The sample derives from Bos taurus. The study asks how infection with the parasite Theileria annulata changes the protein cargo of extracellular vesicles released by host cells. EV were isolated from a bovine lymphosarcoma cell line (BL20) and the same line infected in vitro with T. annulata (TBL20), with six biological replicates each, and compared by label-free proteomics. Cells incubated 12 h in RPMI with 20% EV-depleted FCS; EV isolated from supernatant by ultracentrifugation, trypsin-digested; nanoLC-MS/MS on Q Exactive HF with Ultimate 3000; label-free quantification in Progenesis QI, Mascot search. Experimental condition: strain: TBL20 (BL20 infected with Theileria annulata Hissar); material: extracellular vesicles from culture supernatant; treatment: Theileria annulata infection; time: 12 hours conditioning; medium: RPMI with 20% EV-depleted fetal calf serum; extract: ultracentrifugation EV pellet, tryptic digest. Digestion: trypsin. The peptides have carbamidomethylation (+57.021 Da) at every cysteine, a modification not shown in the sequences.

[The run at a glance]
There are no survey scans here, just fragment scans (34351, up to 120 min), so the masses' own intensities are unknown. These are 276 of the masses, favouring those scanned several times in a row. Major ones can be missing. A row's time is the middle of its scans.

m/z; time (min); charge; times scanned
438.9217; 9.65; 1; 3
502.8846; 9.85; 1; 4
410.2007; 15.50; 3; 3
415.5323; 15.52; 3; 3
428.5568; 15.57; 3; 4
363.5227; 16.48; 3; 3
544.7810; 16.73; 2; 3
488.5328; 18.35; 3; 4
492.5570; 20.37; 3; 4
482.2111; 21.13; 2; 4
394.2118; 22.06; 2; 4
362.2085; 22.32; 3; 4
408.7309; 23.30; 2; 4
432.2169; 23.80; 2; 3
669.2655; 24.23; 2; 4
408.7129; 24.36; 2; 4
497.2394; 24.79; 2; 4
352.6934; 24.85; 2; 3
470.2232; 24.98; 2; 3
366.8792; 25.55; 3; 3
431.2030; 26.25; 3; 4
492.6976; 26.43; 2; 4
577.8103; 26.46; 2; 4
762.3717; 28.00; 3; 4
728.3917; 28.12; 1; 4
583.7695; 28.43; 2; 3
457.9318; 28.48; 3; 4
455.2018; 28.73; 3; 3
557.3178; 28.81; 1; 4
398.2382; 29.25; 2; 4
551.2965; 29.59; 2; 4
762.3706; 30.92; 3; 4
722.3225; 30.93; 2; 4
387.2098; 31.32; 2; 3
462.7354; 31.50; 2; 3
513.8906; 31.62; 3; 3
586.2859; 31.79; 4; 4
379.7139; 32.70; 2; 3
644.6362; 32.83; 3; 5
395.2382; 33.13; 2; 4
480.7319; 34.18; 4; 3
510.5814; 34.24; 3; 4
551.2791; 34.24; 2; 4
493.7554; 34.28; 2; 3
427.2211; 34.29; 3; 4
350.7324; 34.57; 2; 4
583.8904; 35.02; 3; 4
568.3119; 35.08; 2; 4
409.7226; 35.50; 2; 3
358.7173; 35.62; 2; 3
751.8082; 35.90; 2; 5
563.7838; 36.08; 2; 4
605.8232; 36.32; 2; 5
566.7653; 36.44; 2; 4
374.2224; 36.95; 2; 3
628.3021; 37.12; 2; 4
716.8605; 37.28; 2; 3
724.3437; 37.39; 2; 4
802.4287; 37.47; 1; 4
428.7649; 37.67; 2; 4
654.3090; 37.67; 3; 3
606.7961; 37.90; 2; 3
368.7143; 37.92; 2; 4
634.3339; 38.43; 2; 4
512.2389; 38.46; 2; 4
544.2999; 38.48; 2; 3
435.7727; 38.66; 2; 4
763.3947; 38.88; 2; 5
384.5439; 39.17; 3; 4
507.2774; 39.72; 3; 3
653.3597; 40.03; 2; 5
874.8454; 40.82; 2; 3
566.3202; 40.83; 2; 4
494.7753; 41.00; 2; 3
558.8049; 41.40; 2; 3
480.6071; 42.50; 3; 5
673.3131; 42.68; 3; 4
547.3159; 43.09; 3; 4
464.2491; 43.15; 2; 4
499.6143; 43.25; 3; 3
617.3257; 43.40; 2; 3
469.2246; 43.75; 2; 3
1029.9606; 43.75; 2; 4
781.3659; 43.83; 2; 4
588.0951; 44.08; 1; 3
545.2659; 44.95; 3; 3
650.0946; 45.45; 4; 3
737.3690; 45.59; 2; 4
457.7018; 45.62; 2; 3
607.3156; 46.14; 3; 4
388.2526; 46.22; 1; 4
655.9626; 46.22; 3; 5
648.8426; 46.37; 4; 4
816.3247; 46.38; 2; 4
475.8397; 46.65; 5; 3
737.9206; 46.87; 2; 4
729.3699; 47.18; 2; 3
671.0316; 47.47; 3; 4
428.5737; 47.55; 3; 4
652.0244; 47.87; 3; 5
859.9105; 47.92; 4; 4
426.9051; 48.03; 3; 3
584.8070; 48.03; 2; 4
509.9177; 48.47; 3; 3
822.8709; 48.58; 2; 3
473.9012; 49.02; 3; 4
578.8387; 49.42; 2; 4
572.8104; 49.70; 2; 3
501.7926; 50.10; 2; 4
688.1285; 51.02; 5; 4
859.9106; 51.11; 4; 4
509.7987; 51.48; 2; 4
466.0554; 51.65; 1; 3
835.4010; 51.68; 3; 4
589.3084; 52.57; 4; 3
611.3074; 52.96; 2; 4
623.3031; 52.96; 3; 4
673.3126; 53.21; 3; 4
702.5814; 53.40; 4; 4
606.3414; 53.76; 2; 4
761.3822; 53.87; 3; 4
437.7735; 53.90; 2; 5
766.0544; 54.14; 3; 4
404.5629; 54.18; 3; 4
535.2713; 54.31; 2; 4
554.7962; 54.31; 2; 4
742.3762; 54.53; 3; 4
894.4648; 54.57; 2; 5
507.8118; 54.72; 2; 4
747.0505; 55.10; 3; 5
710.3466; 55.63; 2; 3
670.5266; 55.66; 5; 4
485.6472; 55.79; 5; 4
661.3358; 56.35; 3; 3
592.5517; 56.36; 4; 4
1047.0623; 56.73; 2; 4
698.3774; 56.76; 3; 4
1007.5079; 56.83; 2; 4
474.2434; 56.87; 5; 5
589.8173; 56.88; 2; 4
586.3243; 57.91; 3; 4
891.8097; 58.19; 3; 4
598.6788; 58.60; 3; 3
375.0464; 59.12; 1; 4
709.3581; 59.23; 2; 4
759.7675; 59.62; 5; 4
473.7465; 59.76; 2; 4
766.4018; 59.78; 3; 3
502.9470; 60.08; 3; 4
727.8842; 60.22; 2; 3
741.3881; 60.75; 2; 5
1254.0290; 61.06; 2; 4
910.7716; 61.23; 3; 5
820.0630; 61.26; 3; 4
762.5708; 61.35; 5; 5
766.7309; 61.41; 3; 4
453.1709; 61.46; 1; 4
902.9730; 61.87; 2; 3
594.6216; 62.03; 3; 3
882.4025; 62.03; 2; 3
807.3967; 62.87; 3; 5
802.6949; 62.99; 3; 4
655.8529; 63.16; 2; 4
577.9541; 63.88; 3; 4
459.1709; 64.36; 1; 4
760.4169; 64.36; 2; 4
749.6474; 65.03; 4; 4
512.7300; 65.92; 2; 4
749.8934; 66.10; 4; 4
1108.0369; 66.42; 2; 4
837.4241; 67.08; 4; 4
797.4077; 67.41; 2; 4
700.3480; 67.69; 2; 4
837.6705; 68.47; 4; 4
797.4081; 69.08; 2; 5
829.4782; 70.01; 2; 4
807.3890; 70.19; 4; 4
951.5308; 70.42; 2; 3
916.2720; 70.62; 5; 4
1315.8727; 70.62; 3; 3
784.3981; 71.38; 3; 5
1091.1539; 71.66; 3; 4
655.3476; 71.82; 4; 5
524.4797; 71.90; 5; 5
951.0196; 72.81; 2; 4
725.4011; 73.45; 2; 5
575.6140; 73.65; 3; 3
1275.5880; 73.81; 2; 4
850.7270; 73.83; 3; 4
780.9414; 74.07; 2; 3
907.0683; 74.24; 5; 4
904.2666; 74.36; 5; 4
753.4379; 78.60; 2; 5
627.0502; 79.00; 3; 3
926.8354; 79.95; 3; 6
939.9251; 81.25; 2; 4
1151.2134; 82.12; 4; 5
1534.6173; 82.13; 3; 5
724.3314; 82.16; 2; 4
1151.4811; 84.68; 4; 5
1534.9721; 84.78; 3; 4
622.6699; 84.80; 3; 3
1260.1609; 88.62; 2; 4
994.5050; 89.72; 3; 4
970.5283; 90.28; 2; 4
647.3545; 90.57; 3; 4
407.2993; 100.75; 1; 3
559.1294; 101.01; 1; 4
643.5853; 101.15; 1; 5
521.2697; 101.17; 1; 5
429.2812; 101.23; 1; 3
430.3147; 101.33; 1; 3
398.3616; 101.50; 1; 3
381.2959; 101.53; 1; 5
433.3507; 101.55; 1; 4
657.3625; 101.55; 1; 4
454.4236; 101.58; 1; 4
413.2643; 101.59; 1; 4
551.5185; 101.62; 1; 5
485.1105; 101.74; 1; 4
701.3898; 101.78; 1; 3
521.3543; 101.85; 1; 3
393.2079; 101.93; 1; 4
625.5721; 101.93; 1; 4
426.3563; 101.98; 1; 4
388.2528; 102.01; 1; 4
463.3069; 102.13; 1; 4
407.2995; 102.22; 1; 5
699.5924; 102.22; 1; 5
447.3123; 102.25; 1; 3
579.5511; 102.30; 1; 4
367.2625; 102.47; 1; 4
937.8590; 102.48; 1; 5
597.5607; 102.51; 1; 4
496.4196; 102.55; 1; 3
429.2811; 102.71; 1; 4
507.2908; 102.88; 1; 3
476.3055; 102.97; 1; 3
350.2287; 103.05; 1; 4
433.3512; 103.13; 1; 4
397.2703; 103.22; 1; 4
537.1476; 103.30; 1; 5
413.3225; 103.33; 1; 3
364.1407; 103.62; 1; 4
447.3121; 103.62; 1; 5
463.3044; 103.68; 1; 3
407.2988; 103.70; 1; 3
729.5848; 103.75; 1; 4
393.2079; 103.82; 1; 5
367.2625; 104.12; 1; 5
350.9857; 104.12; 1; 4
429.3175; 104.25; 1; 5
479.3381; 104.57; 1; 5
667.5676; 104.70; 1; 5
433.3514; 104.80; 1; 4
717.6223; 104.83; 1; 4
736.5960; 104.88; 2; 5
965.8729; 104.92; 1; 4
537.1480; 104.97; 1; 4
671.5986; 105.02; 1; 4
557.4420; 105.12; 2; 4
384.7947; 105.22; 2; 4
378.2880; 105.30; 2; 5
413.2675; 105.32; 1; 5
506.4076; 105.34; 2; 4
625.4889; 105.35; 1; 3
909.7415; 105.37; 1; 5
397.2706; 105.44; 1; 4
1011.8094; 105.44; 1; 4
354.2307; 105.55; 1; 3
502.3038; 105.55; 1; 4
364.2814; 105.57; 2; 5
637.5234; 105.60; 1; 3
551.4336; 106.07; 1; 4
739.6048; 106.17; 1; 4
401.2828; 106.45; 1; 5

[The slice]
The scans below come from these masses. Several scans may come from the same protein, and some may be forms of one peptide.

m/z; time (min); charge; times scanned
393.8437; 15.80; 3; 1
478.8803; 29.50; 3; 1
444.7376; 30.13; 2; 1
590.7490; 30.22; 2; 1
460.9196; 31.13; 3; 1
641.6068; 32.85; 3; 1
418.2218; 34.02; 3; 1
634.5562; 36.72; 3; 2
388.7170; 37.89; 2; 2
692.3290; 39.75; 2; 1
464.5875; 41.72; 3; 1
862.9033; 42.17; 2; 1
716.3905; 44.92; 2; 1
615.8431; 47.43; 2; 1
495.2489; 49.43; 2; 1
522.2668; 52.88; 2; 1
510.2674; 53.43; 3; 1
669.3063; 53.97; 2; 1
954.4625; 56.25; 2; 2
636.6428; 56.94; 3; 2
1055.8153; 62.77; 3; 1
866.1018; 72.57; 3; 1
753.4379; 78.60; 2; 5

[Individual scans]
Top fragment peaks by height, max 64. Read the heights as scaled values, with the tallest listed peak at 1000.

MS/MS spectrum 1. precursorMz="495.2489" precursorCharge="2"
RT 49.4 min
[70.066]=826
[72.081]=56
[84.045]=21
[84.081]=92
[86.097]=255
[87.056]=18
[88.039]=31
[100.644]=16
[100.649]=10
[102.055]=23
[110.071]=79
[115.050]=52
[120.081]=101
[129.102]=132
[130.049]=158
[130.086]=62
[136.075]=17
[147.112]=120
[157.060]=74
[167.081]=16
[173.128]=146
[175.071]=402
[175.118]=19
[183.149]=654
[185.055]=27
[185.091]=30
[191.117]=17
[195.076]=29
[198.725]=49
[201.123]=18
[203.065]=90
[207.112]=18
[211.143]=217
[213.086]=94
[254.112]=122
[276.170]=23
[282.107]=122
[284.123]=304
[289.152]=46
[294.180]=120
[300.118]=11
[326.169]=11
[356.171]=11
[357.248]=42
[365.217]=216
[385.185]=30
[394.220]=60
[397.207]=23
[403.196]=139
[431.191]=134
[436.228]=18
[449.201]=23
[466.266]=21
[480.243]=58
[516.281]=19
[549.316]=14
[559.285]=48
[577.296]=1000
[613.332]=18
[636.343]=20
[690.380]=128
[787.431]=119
Hits:
  DSPLPDAFK - high, 99%
Protein: Solute carrier family 7 member 1 (SLC7A1, F1N5P6)
Fragment annotation:
70.066	immonium P
84.081	immonium K-NH3
86.097	immonium L/I
88.039	a1
120.081	immonium F
129.102	y1-H2O
130.086	y1-NH3
147.112	y1
167.081	internal SP-H2O
175.071	a2
183.149	internal PL-CO
185.055	b2-H2O
185.091	internal SP
203.065	b2
211.143	internal PL
213.086	internal PD
276.170	y2-H2O
282.107	b3-H2O
284.123	internal PDA
289.152	y5²⁺
294.180	y2
300.118	b3
326.169	internal LPD
365.217	y3
394.220	y7²⁺
397.207	internal LPDA
431.191	internal PDAF
480.243	y4
559.285	y5-H2O
577.296	y5
690.380	y6
787.431	y7

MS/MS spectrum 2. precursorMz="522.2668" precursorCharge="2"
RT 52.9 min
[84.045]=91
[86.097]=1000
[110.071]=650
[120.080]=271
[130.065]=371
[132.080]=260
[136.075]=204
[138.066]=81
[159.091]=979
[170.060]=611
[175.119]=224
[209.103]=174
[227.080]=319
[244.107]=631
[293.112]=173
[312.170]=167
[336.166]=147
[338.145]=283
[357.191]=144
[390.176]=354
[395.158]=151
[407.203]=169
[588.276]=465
Hits:
  WGLVPTHAY - high, 98%
Protein: Calpain-7 (CAPN7, E1BIX3)
Fragment annotation:
86.097	immonium L/I
110.071	immonium H
136.075	immonium Y
159.091	immonium W
209.103	internal HA
244.107	b2
336.166	internal PTH
357.191	b3
390.176	y3
407.203	internal PTHA
588.276	y5

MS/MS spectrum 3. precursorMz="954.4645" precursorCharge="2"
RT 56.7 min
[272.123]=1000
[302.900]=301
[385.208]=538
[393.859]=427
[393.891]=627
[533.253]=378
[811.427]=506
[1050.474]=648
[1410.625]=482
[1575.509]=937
Hits:
  GDVLITASTGVMTEAEGEK - fairly high, 90%
Protein: Calpain-7 (CAPN7, E1BIX3)
Fragment annotation:
272.123	b3
385.208	b4
533.253	y5
1050.474	y10
1410.625	y14

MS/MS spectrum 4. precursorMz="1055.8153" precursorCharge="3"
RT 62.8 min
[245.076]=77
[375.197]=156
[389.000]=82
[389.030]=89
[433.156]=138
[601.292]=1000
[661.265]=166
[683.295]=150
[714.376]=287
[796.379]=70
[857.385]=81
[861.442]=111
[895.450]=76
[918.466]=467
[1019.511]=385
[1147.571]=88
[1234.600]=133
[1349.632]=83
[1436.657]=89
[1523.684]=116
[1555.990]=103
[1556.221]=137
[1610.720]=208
Hits:
  TSDELDPVDQNELVSSSDSQTGFLPEAER - high, 99%
Protein: Solute carrier family 7 member 1 (SLC7A1, F1N5P6)
Fragment annotation:
245.076	internal DE
375.197	y3
433.156	b4
601.292	y5
661.265	b6
683.295	internal PVDQNE
714.376	y6
857.385	b8
861.442	y7
918.466	y8
1019.511	y9
1147.571	y10
1234.600	y11
1349.632	y12
1436.657	y13
1523.684	y14
1610.720	y15

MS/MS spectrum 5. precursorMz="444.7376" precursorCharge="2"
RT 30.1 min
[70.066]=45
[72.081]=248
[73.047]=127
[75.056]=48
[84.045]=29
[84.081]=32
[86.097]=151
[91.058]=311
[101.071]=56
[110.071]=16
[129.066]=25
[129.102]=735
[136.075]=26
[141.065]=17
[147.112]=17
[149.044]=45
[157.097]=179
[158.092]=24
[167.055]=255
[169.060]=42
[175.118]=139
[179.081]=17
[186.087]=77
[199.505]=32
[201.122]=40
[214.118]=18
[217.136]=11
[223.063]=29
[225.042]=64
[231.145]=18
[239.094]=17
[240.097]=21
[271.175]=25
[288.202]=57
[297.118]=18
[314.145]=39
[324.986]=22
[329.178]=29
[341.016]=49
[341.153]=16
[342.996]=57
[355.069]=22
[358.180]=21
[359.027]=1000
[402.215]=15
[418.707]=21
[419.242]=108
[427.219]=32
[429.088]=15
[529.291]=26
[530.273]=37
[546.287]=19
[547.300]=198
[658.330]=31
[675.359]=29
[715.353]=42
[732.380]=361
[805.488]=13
Hits:
  GVGQQMLR - high, 99%
Protein: Solute carrier family 7 member 1 (SLC7A1, F1N5P6)
Fragment annotation:
72.081	immonium V
84.045	immonium Q-NH3
86.097	immonium L/I
101.071	immonium Q
129.102	a2
157.097	b2
158.092	y1-NH3
175.118	y1
186.087	internal GQ
214.118	b3
271.175	y2-NH3
288.202	y2
314.145	internal GQQ
358.180	y6-NH3²⁺
402.215	y3-NH3
419.242	y3
529.291	y4-H2O
530.273	y4-NH3
547.300	y4
658.330	y5-NH3
675.359	y5
715.353	y6-NH3
732.380	y6

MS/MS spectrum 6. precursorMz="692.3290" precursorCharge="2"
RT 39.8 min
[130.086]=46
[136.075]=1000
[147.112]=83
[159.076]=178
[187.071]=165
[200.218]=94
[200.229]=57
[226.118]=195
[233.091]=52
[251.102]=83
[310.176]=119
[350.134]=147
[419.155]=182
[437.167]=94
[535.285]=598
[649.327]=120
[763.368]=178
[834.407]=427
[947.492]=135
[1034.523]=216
Hits:
  DAYSLANNPQYK - high, 99%
Protein: Calpain-7 (CAPN7, E1BIX3)
Fragment annotation:
130.086	y1-NH3
136.075	immonium Y
147.112	y1
159.076	a2
187.071	b2
226.118	internal PQ
233.091	internal YS-H2O
251.102	internal YS
310.176	y2
350.134	b3
419.155	b4-H2O
437.167	b4
535.285	y4
649.327	y5
763.368	y6
834.407	y7
947.492	y8
1034.523	y9

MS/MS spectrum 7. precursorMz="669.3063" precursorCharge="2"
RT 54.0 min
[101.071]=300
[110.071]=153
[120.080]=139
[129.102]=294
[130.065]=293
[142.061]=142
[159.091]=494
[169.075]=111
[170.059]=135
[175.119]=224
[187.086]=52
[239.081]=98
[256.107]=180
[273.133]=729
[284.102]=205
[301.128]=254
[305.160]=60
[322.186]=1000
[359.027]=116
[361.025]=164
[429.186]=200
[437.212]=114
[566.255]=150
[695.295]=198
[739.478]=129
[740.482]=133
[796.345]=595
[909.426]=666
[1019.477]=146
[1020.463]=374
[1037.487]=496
Hits:
  NWQLTEEDFR - high, 99%
Protein: Solute carrier family 7 member 1 (SLC7A1, F1N5P6)
Fragment annotation:
101.071	immonium Q
120.080	immonium F
159.091	immonium W
175.119	y1
273.133	a2
284.102	b2-NH3
301.128	b2
305.160	y2-NH3
322.186	y2
429.186	b3
437.212	y3
566.255	y4
695.295	y5
796.345	y6
909.426	y7
1019.477	y8-H2O
1020.463	y8-NH3
1037.487	y8

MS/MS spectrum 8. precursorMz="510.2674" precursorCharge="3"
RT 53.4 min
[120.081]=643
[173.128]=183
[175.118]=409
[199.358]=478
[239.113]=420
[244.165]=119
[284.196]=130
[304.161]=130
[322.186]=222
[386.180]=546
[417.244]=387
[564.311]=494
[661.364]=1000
Hits:
  THFPLGTNPFLER - high, 99%
Protein: Calpain-7 (CAPN7, E1BIX3)
Fragment annotation:
120.081	immonium F
175.118	y1
239.113	b2
304.161	y2
386.180	b3
417.244	y3
564.311	y4
661.364	y5

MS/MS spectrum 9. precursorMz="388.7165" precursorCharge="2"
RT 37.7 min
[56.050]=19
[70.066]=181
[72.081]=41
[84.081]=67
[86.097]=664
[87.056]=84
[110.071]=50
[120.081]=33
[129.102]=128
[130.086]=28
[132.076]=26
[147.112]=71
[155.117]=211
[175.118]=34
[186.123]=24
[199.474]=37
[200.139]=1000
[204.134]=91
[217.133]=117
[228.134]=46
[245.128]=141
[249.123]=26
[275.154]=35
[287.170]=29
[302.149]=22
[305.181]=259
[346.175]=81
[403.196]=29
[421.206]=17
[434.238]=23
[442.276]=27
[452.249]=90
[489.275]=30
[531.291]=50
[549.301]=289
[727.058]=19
Hits: no reliable match

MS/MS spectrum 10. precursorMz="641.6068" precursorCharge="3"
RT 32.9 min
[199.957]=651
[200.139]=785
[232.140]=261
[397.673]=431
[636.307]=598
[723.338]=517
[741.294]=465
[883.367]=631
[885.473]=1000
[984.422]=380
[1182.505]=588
Hits:
  NLCTHDPTTCSFQEGR - fairly high, 90%
Protein: Plexin-A2 (PLXNA2, A0AAA9T860)
Fragment annotation:
200.139	a2
232.140	y2
636.307	y5
723.338	y6
741.294	b6
883.367	y7
984.422	y8
1182.505	y10

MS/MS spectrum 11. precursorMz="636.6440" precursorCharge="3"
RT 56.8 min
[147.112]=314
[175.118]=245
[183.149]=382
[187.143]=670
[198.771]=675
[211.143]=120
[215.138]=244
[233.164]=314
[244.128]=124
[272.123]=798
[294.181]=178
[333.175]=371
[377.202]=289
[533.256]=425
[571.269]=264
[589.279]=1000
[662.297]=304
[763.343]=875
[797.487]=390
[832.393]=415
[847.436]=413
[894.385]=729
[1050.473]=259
Same neutral mass as scan 3, at another charge and at about the same time. Shared peaks include scan 3's b3, y5 and y10.
Hits:
  GDVLITASTGVMTEAEGEK - fairly high, 90%
Protein: Calpain-7 (CAPN7, E1BIX3)
Fragment annotation:
147.112	y1
187.143	internal IT-CO
215.138	internal IT
244.128	a3
272.123	b3
333.175	y3
533.256	y5
662.297	y6
763.343	y7
894.385	y8
1050.473	y10

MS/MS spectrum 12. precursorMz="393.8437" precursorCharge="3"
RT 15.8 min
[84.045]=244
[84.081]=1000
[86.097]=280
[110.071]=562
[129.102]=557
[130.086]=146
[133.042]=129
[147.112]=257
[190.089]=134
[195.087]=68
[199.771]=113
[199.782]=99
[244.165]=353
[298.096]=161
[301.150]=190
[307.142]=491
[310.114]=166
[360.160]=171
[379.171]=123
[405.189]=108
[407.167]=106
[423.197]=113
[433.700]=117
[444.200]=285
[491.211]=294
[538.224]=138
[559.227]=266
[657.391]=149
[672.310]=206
Hits:
  TPDGHLDHCK - high, 99%
Protein: Solute carrier family 7 member 1 (SLC7A1, F1N5P6)
Fragment annotation:
84.081	immonium K-NH3
86.097	immonium L/I
110.071	immonium H
129.102	y1-H2O
130.086	y1-NH3
133.042	immonium C(cam)
147.112	y1
195.087	internal GH
298.096	internal HC
307.142	y2
310.114	internal DGH
360.160	y9³⁺
405.189	y6²⁺
407.167	internal PDGH
423.197	internal DGHL
433.700	y7²⁺
444.200	y3
491.211	y8²⁺
559.227	y4
672.310	y5

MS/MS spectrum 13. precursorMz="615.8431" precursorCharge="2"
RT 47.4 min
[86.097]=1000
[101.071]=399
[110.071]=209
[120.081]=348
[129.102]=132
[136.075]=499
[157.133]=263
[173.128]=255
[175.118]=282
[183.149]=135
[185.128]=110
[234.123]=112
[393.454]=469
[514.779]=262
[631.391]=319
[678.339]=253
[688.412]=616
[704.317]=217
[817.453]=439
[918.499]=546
Hits:
  LAQTEGPFLVR - high, 99%
Protein: Sodium- and chloride-dependent taurine transporter (SLC6A6, Q9MZ34)
Fragment annotation:
86.097	immonium L/I
101.071	immonium Q
120.081	immonium F
157.133	a2
175.118	y1
185.128	b2
514.779	y9-H2O²⁺
631.391	y5
688.412	y6
817.453	y7
918.499	y8

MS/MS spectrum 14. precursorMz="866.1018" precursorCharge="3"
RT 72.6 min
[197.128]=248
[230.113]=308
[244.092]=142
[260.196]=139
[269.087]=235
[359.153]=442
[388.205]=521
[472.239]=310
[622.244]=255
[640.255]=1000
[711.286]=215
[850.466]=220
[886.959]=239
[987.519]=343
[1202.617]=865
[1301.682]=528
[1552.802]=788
Hits:
  [Gln->pyro-Glu]-QLGDNEAITQEIVGSAHLENYALK - fairly high, 90%
Protein: Vacuolar protein sorting-associated protein VTA1 homolog (VTA1, Q32L63)
Fragment annotation:
197.128	a2
230.113	internal TQ
244.092	internal NE
260.196	y2
359.153	internal TQE
472.239	internal ITQE
622.244	b6-H2O
640.255	b6
711.286	b7
850.466	y7
886.959	y16²⁺
987.519	y8
1202.617	y11
1301.682	y12

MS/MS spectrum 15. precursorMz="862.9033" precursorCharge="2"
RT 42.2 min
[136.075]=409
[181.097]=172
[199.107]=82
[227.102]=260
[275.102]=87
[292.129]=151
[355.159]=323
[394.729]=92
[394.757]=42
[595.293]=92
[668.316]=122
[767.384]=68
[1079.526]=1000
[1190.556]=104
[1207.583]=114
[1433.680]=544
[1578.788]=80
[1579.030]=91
Hits:
  YQPEQPNTVYQMAR - fairly high, 90%
Protein: Solute carrier family 7 member 1 (SLC7A1, F1N5P6)
Fragment annotation:
136.075	immonium Y
199.107	internal PE-CO
227.102	internal PE
275.102	b2-NH3
292.129	b2
355.159	internal QPE
595.293	y10-H2O²⁺
668.316	y5
767.384	y6
1079.526	y9
1190.556	y10-NH3
1207.583	y10
1433.680	y12

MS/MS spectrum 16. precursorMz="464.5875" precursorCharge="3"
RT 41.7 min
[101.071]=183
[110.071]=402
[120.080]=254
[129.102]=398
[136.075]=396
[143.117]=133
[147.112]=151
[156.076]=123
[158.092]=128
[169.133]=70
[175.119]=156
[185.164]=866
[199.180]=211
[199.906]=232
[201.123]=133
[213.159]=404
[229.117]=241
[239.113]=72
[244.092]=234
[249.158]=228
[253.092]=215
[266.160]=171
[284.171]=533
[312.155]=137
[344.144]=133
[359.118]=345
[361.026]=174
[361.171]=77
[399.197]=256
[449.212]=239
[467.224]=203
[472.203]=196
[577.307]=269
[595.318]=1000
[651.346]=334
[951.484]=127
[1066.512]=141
Hits:
  VIIDDQLPVDHK - high, 99%
Protein: Calpain-7 (CAPN7, E1BIX3)
Fragment annotation:
101.071	immonium Q
110.071	immonium H
129.102	y1-H2O
147.112	y1
185.164	a2
201.123	internal ID-CO
213.159	b2
229.117	internal ID
244.092	internal DQ
253.092	internal DH
266.160	y2-H2O
284.171	y2
312.155	internal PVD
344.144	internal IDD
359.118	internal DDQ
399.197	y3
449.212	internal PVDH
472.203	internal IDDQ
577.307	y5-H2O
595.318	y5
951.484	y8
1066.512	y9

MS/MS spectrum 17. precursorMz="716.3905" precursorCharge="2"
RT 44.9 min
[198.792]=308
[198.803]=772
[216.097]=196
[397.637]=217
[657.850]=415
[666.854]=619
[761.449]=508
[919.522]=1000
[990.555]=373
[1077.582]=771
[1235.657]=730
Hits:
  VPGTSASATLTGLTR - fairly high, 90%
Protein: Fibronectin (FN1, P07589)
Fragment annotation:
657.850	y14-H2O²⁺
666.854	y14²⁺
761.449	y7
919.522	y9
990.555	y10
1077.582	y11
1235.657	y13

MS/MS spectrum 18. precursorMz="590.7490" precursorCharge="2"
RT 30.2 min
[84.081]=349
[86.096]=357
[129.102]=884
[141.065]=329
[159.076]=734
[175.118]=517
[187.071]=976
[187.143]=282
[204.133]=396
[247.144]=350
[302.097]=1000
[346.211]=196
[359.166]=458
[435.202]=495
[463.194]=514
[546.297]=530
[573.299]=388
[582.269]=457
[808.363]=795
Hits:
  GEDAPEFCQK - high, 99%
Protein: Tumor necrosis factor receptor superfamily, member 10d, decoy with truncated death domain (TNFRSF10D, A0A3Q1N250)
Fragment annotation:
84.081	immonium K-NH3
129.102	y1-H2O
159.076	a2
187.071	b2
302.097	b3
435.202	y3
582.269	y4
808.363	y6

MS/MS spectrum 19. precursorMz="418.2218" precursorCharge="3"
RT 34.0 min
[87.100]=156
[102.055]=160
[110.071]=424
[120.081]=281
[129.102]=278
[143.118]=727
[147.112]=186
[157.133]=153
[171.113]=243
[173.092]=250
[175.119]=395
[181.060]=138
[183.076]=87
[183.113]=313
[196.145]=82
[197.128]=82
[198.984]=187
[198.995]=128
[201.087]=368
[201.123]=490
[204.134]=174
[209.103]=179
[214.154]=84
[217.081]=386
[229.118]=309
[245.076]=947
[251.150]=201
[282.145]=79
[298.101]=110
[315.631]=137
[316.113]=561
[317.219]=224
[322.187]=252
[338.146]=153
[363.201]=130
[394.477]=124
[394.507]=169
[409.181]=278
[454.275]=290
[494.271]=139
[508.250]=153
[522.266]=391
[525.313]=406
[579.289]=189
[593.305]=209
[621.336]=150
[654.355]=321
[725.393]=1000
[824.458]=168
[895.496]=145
Hits:
  LDEAVAEAHLGK - high, 99%
Protein: Adenosylhomocysteinase (AHCY, Q3MHL4)
Fragment annotation:
102.055	immonium E
110.071	immonium H
129.102	y1-H2O
147.112	y1
201.123	a2
204.134	y2
229.118	b2
298.101	internal DEA-H2O
316.113	internal DEA
317.219	y3
322.187	internal AHL
338.146	internal EAH
363.201	y7²⁺
409.181	internal AEAH
454.275	y4
525.313	y5
654.355	y6
725.393	y7
824.458	y8
895.496	y9

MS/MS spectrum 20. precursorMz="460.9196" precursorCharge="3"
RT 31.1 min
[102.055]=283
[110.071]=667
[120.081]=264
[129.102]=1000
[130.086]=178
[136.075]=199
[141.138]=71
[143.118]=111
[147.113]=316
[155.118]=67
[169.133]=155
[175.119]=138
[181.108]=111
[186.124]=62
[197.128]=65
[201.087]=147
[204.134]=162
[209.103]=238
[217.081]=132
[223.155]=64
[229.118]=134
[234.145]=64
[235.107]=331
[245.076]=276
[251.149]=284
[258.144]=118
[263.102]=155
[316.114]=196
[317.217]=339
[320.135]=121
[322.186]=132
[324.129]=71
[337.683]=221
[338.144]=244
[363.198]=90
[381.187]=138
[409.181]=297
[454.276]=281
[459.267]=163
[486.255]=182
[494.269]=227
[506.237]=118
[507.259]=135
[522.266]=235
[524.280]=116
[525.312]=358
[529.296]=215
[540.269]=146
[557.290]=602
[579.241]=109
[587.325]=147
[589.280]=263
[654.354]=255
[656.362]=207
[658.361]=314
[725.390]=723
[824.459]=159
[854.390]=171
Against scan 19, the neutral mass is about 128.09 Da heavier. Shared peaks include scan 19's y2, y3, y4, y5, y6, y7, y7²⁺ and y8.
Hits:
  KLDEAVAEAHLGK - high, 99%
Protein: Adenosylhomocysteinase (AHCY, Q3MHL4)
Fragment annotation:
102.055	immonium E
110.071	immonium H
129.102	y1-H2O
130.086	y1-NH3
147.113	y1
186.124	y2-H2O
204.134	y2
316.114	internal DEA
317.217	y3
320.135	internal EAH-H2O
322.186	internal AHL
338.144	internal EAH
363.198	y7²⁺
409.181	internal AEAH
454.276	y4
486.255	b4
525.312	y5
529.296	a5
540.269	b5-NH3
557.290	b5
654.354	y6
656.362	b6
725.390	y7
824.459	y8

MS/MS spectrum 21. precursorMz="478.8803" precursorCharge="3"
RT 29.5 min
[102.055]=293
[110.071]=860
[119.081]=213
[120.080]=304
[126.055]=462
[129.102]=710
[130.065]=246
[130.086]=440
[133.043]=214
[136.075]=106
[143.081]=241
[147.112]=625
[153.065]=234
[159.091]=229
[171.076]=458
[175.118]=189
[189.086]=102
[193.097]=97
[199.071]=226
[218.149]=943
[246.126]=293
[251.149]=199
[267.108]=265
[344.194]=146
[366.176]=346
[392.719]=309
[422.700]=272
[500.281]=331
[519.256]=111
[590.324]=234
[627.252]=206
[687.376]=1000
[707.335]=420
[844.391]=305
Hits:
  ESTCIHSTWDAK - fairly high, 90%
Protein: Calpain-7 (CAPN7, E1BIX3)
Fragment annotation:
102.055	a1
110.071	immonium H
129.102	y1-H2O
130.086	y1-NH3
133.043	immonium C(cam)
147.112	y1
159.091	immonium W
189.086	a2
199.071	b2-H2O
218.149	y2
251.149	internal IH
422.700	y7²⁺
519.256	y4
707.335	y6
844.391	y7

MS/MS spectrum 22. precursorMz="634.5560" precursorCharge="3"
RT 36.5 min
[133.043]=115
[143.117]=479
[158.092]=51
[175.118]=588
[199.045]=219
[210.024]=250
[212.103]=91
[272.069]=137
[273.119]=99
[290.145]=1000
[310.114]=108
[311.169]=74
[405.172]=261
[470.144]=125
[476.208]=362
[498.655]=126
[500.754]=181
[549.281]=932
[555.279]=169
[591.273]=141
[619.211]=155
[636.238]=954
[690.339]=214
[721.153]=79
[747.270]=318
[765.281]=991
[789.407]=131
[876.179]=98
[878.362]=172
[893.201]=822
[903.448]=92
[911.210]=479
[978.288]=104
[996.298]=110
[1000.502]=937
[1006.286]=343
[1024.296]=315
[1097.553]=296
Hits: not identified

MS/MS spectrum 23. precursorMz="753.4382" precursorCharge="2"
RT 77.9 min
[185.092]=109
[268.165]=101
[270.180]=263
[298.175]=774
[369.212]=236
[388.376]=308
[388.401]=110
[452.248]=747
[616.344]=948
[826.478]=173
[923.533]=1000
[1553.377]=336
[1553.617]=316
Hits:
  [Acetyl]-AALATLPPLPPQFK - fairly high, 90%
Protein: Vacuolar protein sorting-associated protein VTA1 homolog (VTA1, Q32L63)
Fragment annotation:
185.092	b2
270.180	a3
298.175	b3
369.212	b4
452.248	b5-H2O
616.344	y5
826.478	y7
923.533	y8

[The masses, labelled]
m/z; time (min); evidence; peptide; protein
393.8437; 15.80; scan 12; TPDGHLDHCK; SLC7A1
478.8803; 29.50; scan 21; ESTCIHSTWDAK; CAPN7
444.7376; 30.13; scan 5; GVGQQMLR; SLC7A1
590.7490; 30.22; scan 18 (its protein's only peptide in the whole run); GEDAPEFCQK; TNFRSF10D (rests on one peptide)
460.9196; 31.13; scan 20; KLDEAVAEAHLGK; AHCY
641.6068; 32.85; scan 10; NLCTHDPTTCSFQEGR; PLXNA2
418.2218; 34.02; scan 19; LDEAVAEAHLGK; AHCY
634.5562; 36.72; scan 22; unknown; -
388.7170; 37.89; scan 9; unknown; -
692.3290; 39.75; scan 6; DAYSLANNPQYK; CAPN7
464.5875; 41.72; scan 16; VIIDDQLPVDHK; CAPN7
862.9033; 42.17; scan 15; YQPEQPNTVYQMAR; SLC7A1
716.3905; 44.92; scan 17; VPGTSASATLTGLTR; FN1
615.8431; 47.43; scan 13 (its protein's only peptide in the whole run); LAQTEGPFLVR; SLC6A6 (rests on one peptide)
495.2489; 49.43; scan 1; DSPLPDAFK; SLC7A1
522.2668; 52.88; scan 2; WGLVPTHAY; CAPN7
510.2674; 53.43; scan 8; THFPLGTNPFLER; CAPN7
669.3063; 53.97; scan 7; NWQLTEEDFR; SLC7A1
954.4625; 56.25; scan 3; GDVLITASTGVMTEAEGEK; CAPN7
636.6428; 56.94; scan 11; GDVLITASTGVMTEAEGEK; CAPN7
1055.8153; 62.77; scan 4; TSDELDPVDQNELVSSSDSQTGFLPEAER; SLC7A1
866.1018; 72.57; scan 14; [Gln->pyro-Glu]-QLGDNEAITQEIVGSAHLENYALK; VTA1
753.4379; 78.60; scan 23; [Acetyl]-AALATLPPLPPQFK; VTA1

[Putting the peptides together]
- Scans 1, 4, 5, 7, 12 and 15: 6 peptides of Solute carrier family 7 member 1 (SLC7A1, F1N5P6). These scans cover residues 8-15, 216-225, 320-328, 432-474 and 620-629 of its 629 residues.
- Scans 2, 3, 6, 8, 11, 16 and 21: 6 peptides of Calpain-7 (CAPN7, E1BIX3). These scans cover residues 175-187, 345-356, 433-460, 545-556 and 562-573 of its 813 residues.
- Scans 14 and 23: 2 peptides of Vacuolar protein sorting-associated protein VTA1 homolog (VTA1, Q32L63). These scans cover residues 2-15 and 73-96 of its 307 residues.
- Scans 19 and 20: 2 peptides of Adenosylhomocysteinase (AHCY, Q3MHL4). These scans cover residues 389-401 of its 432 residues.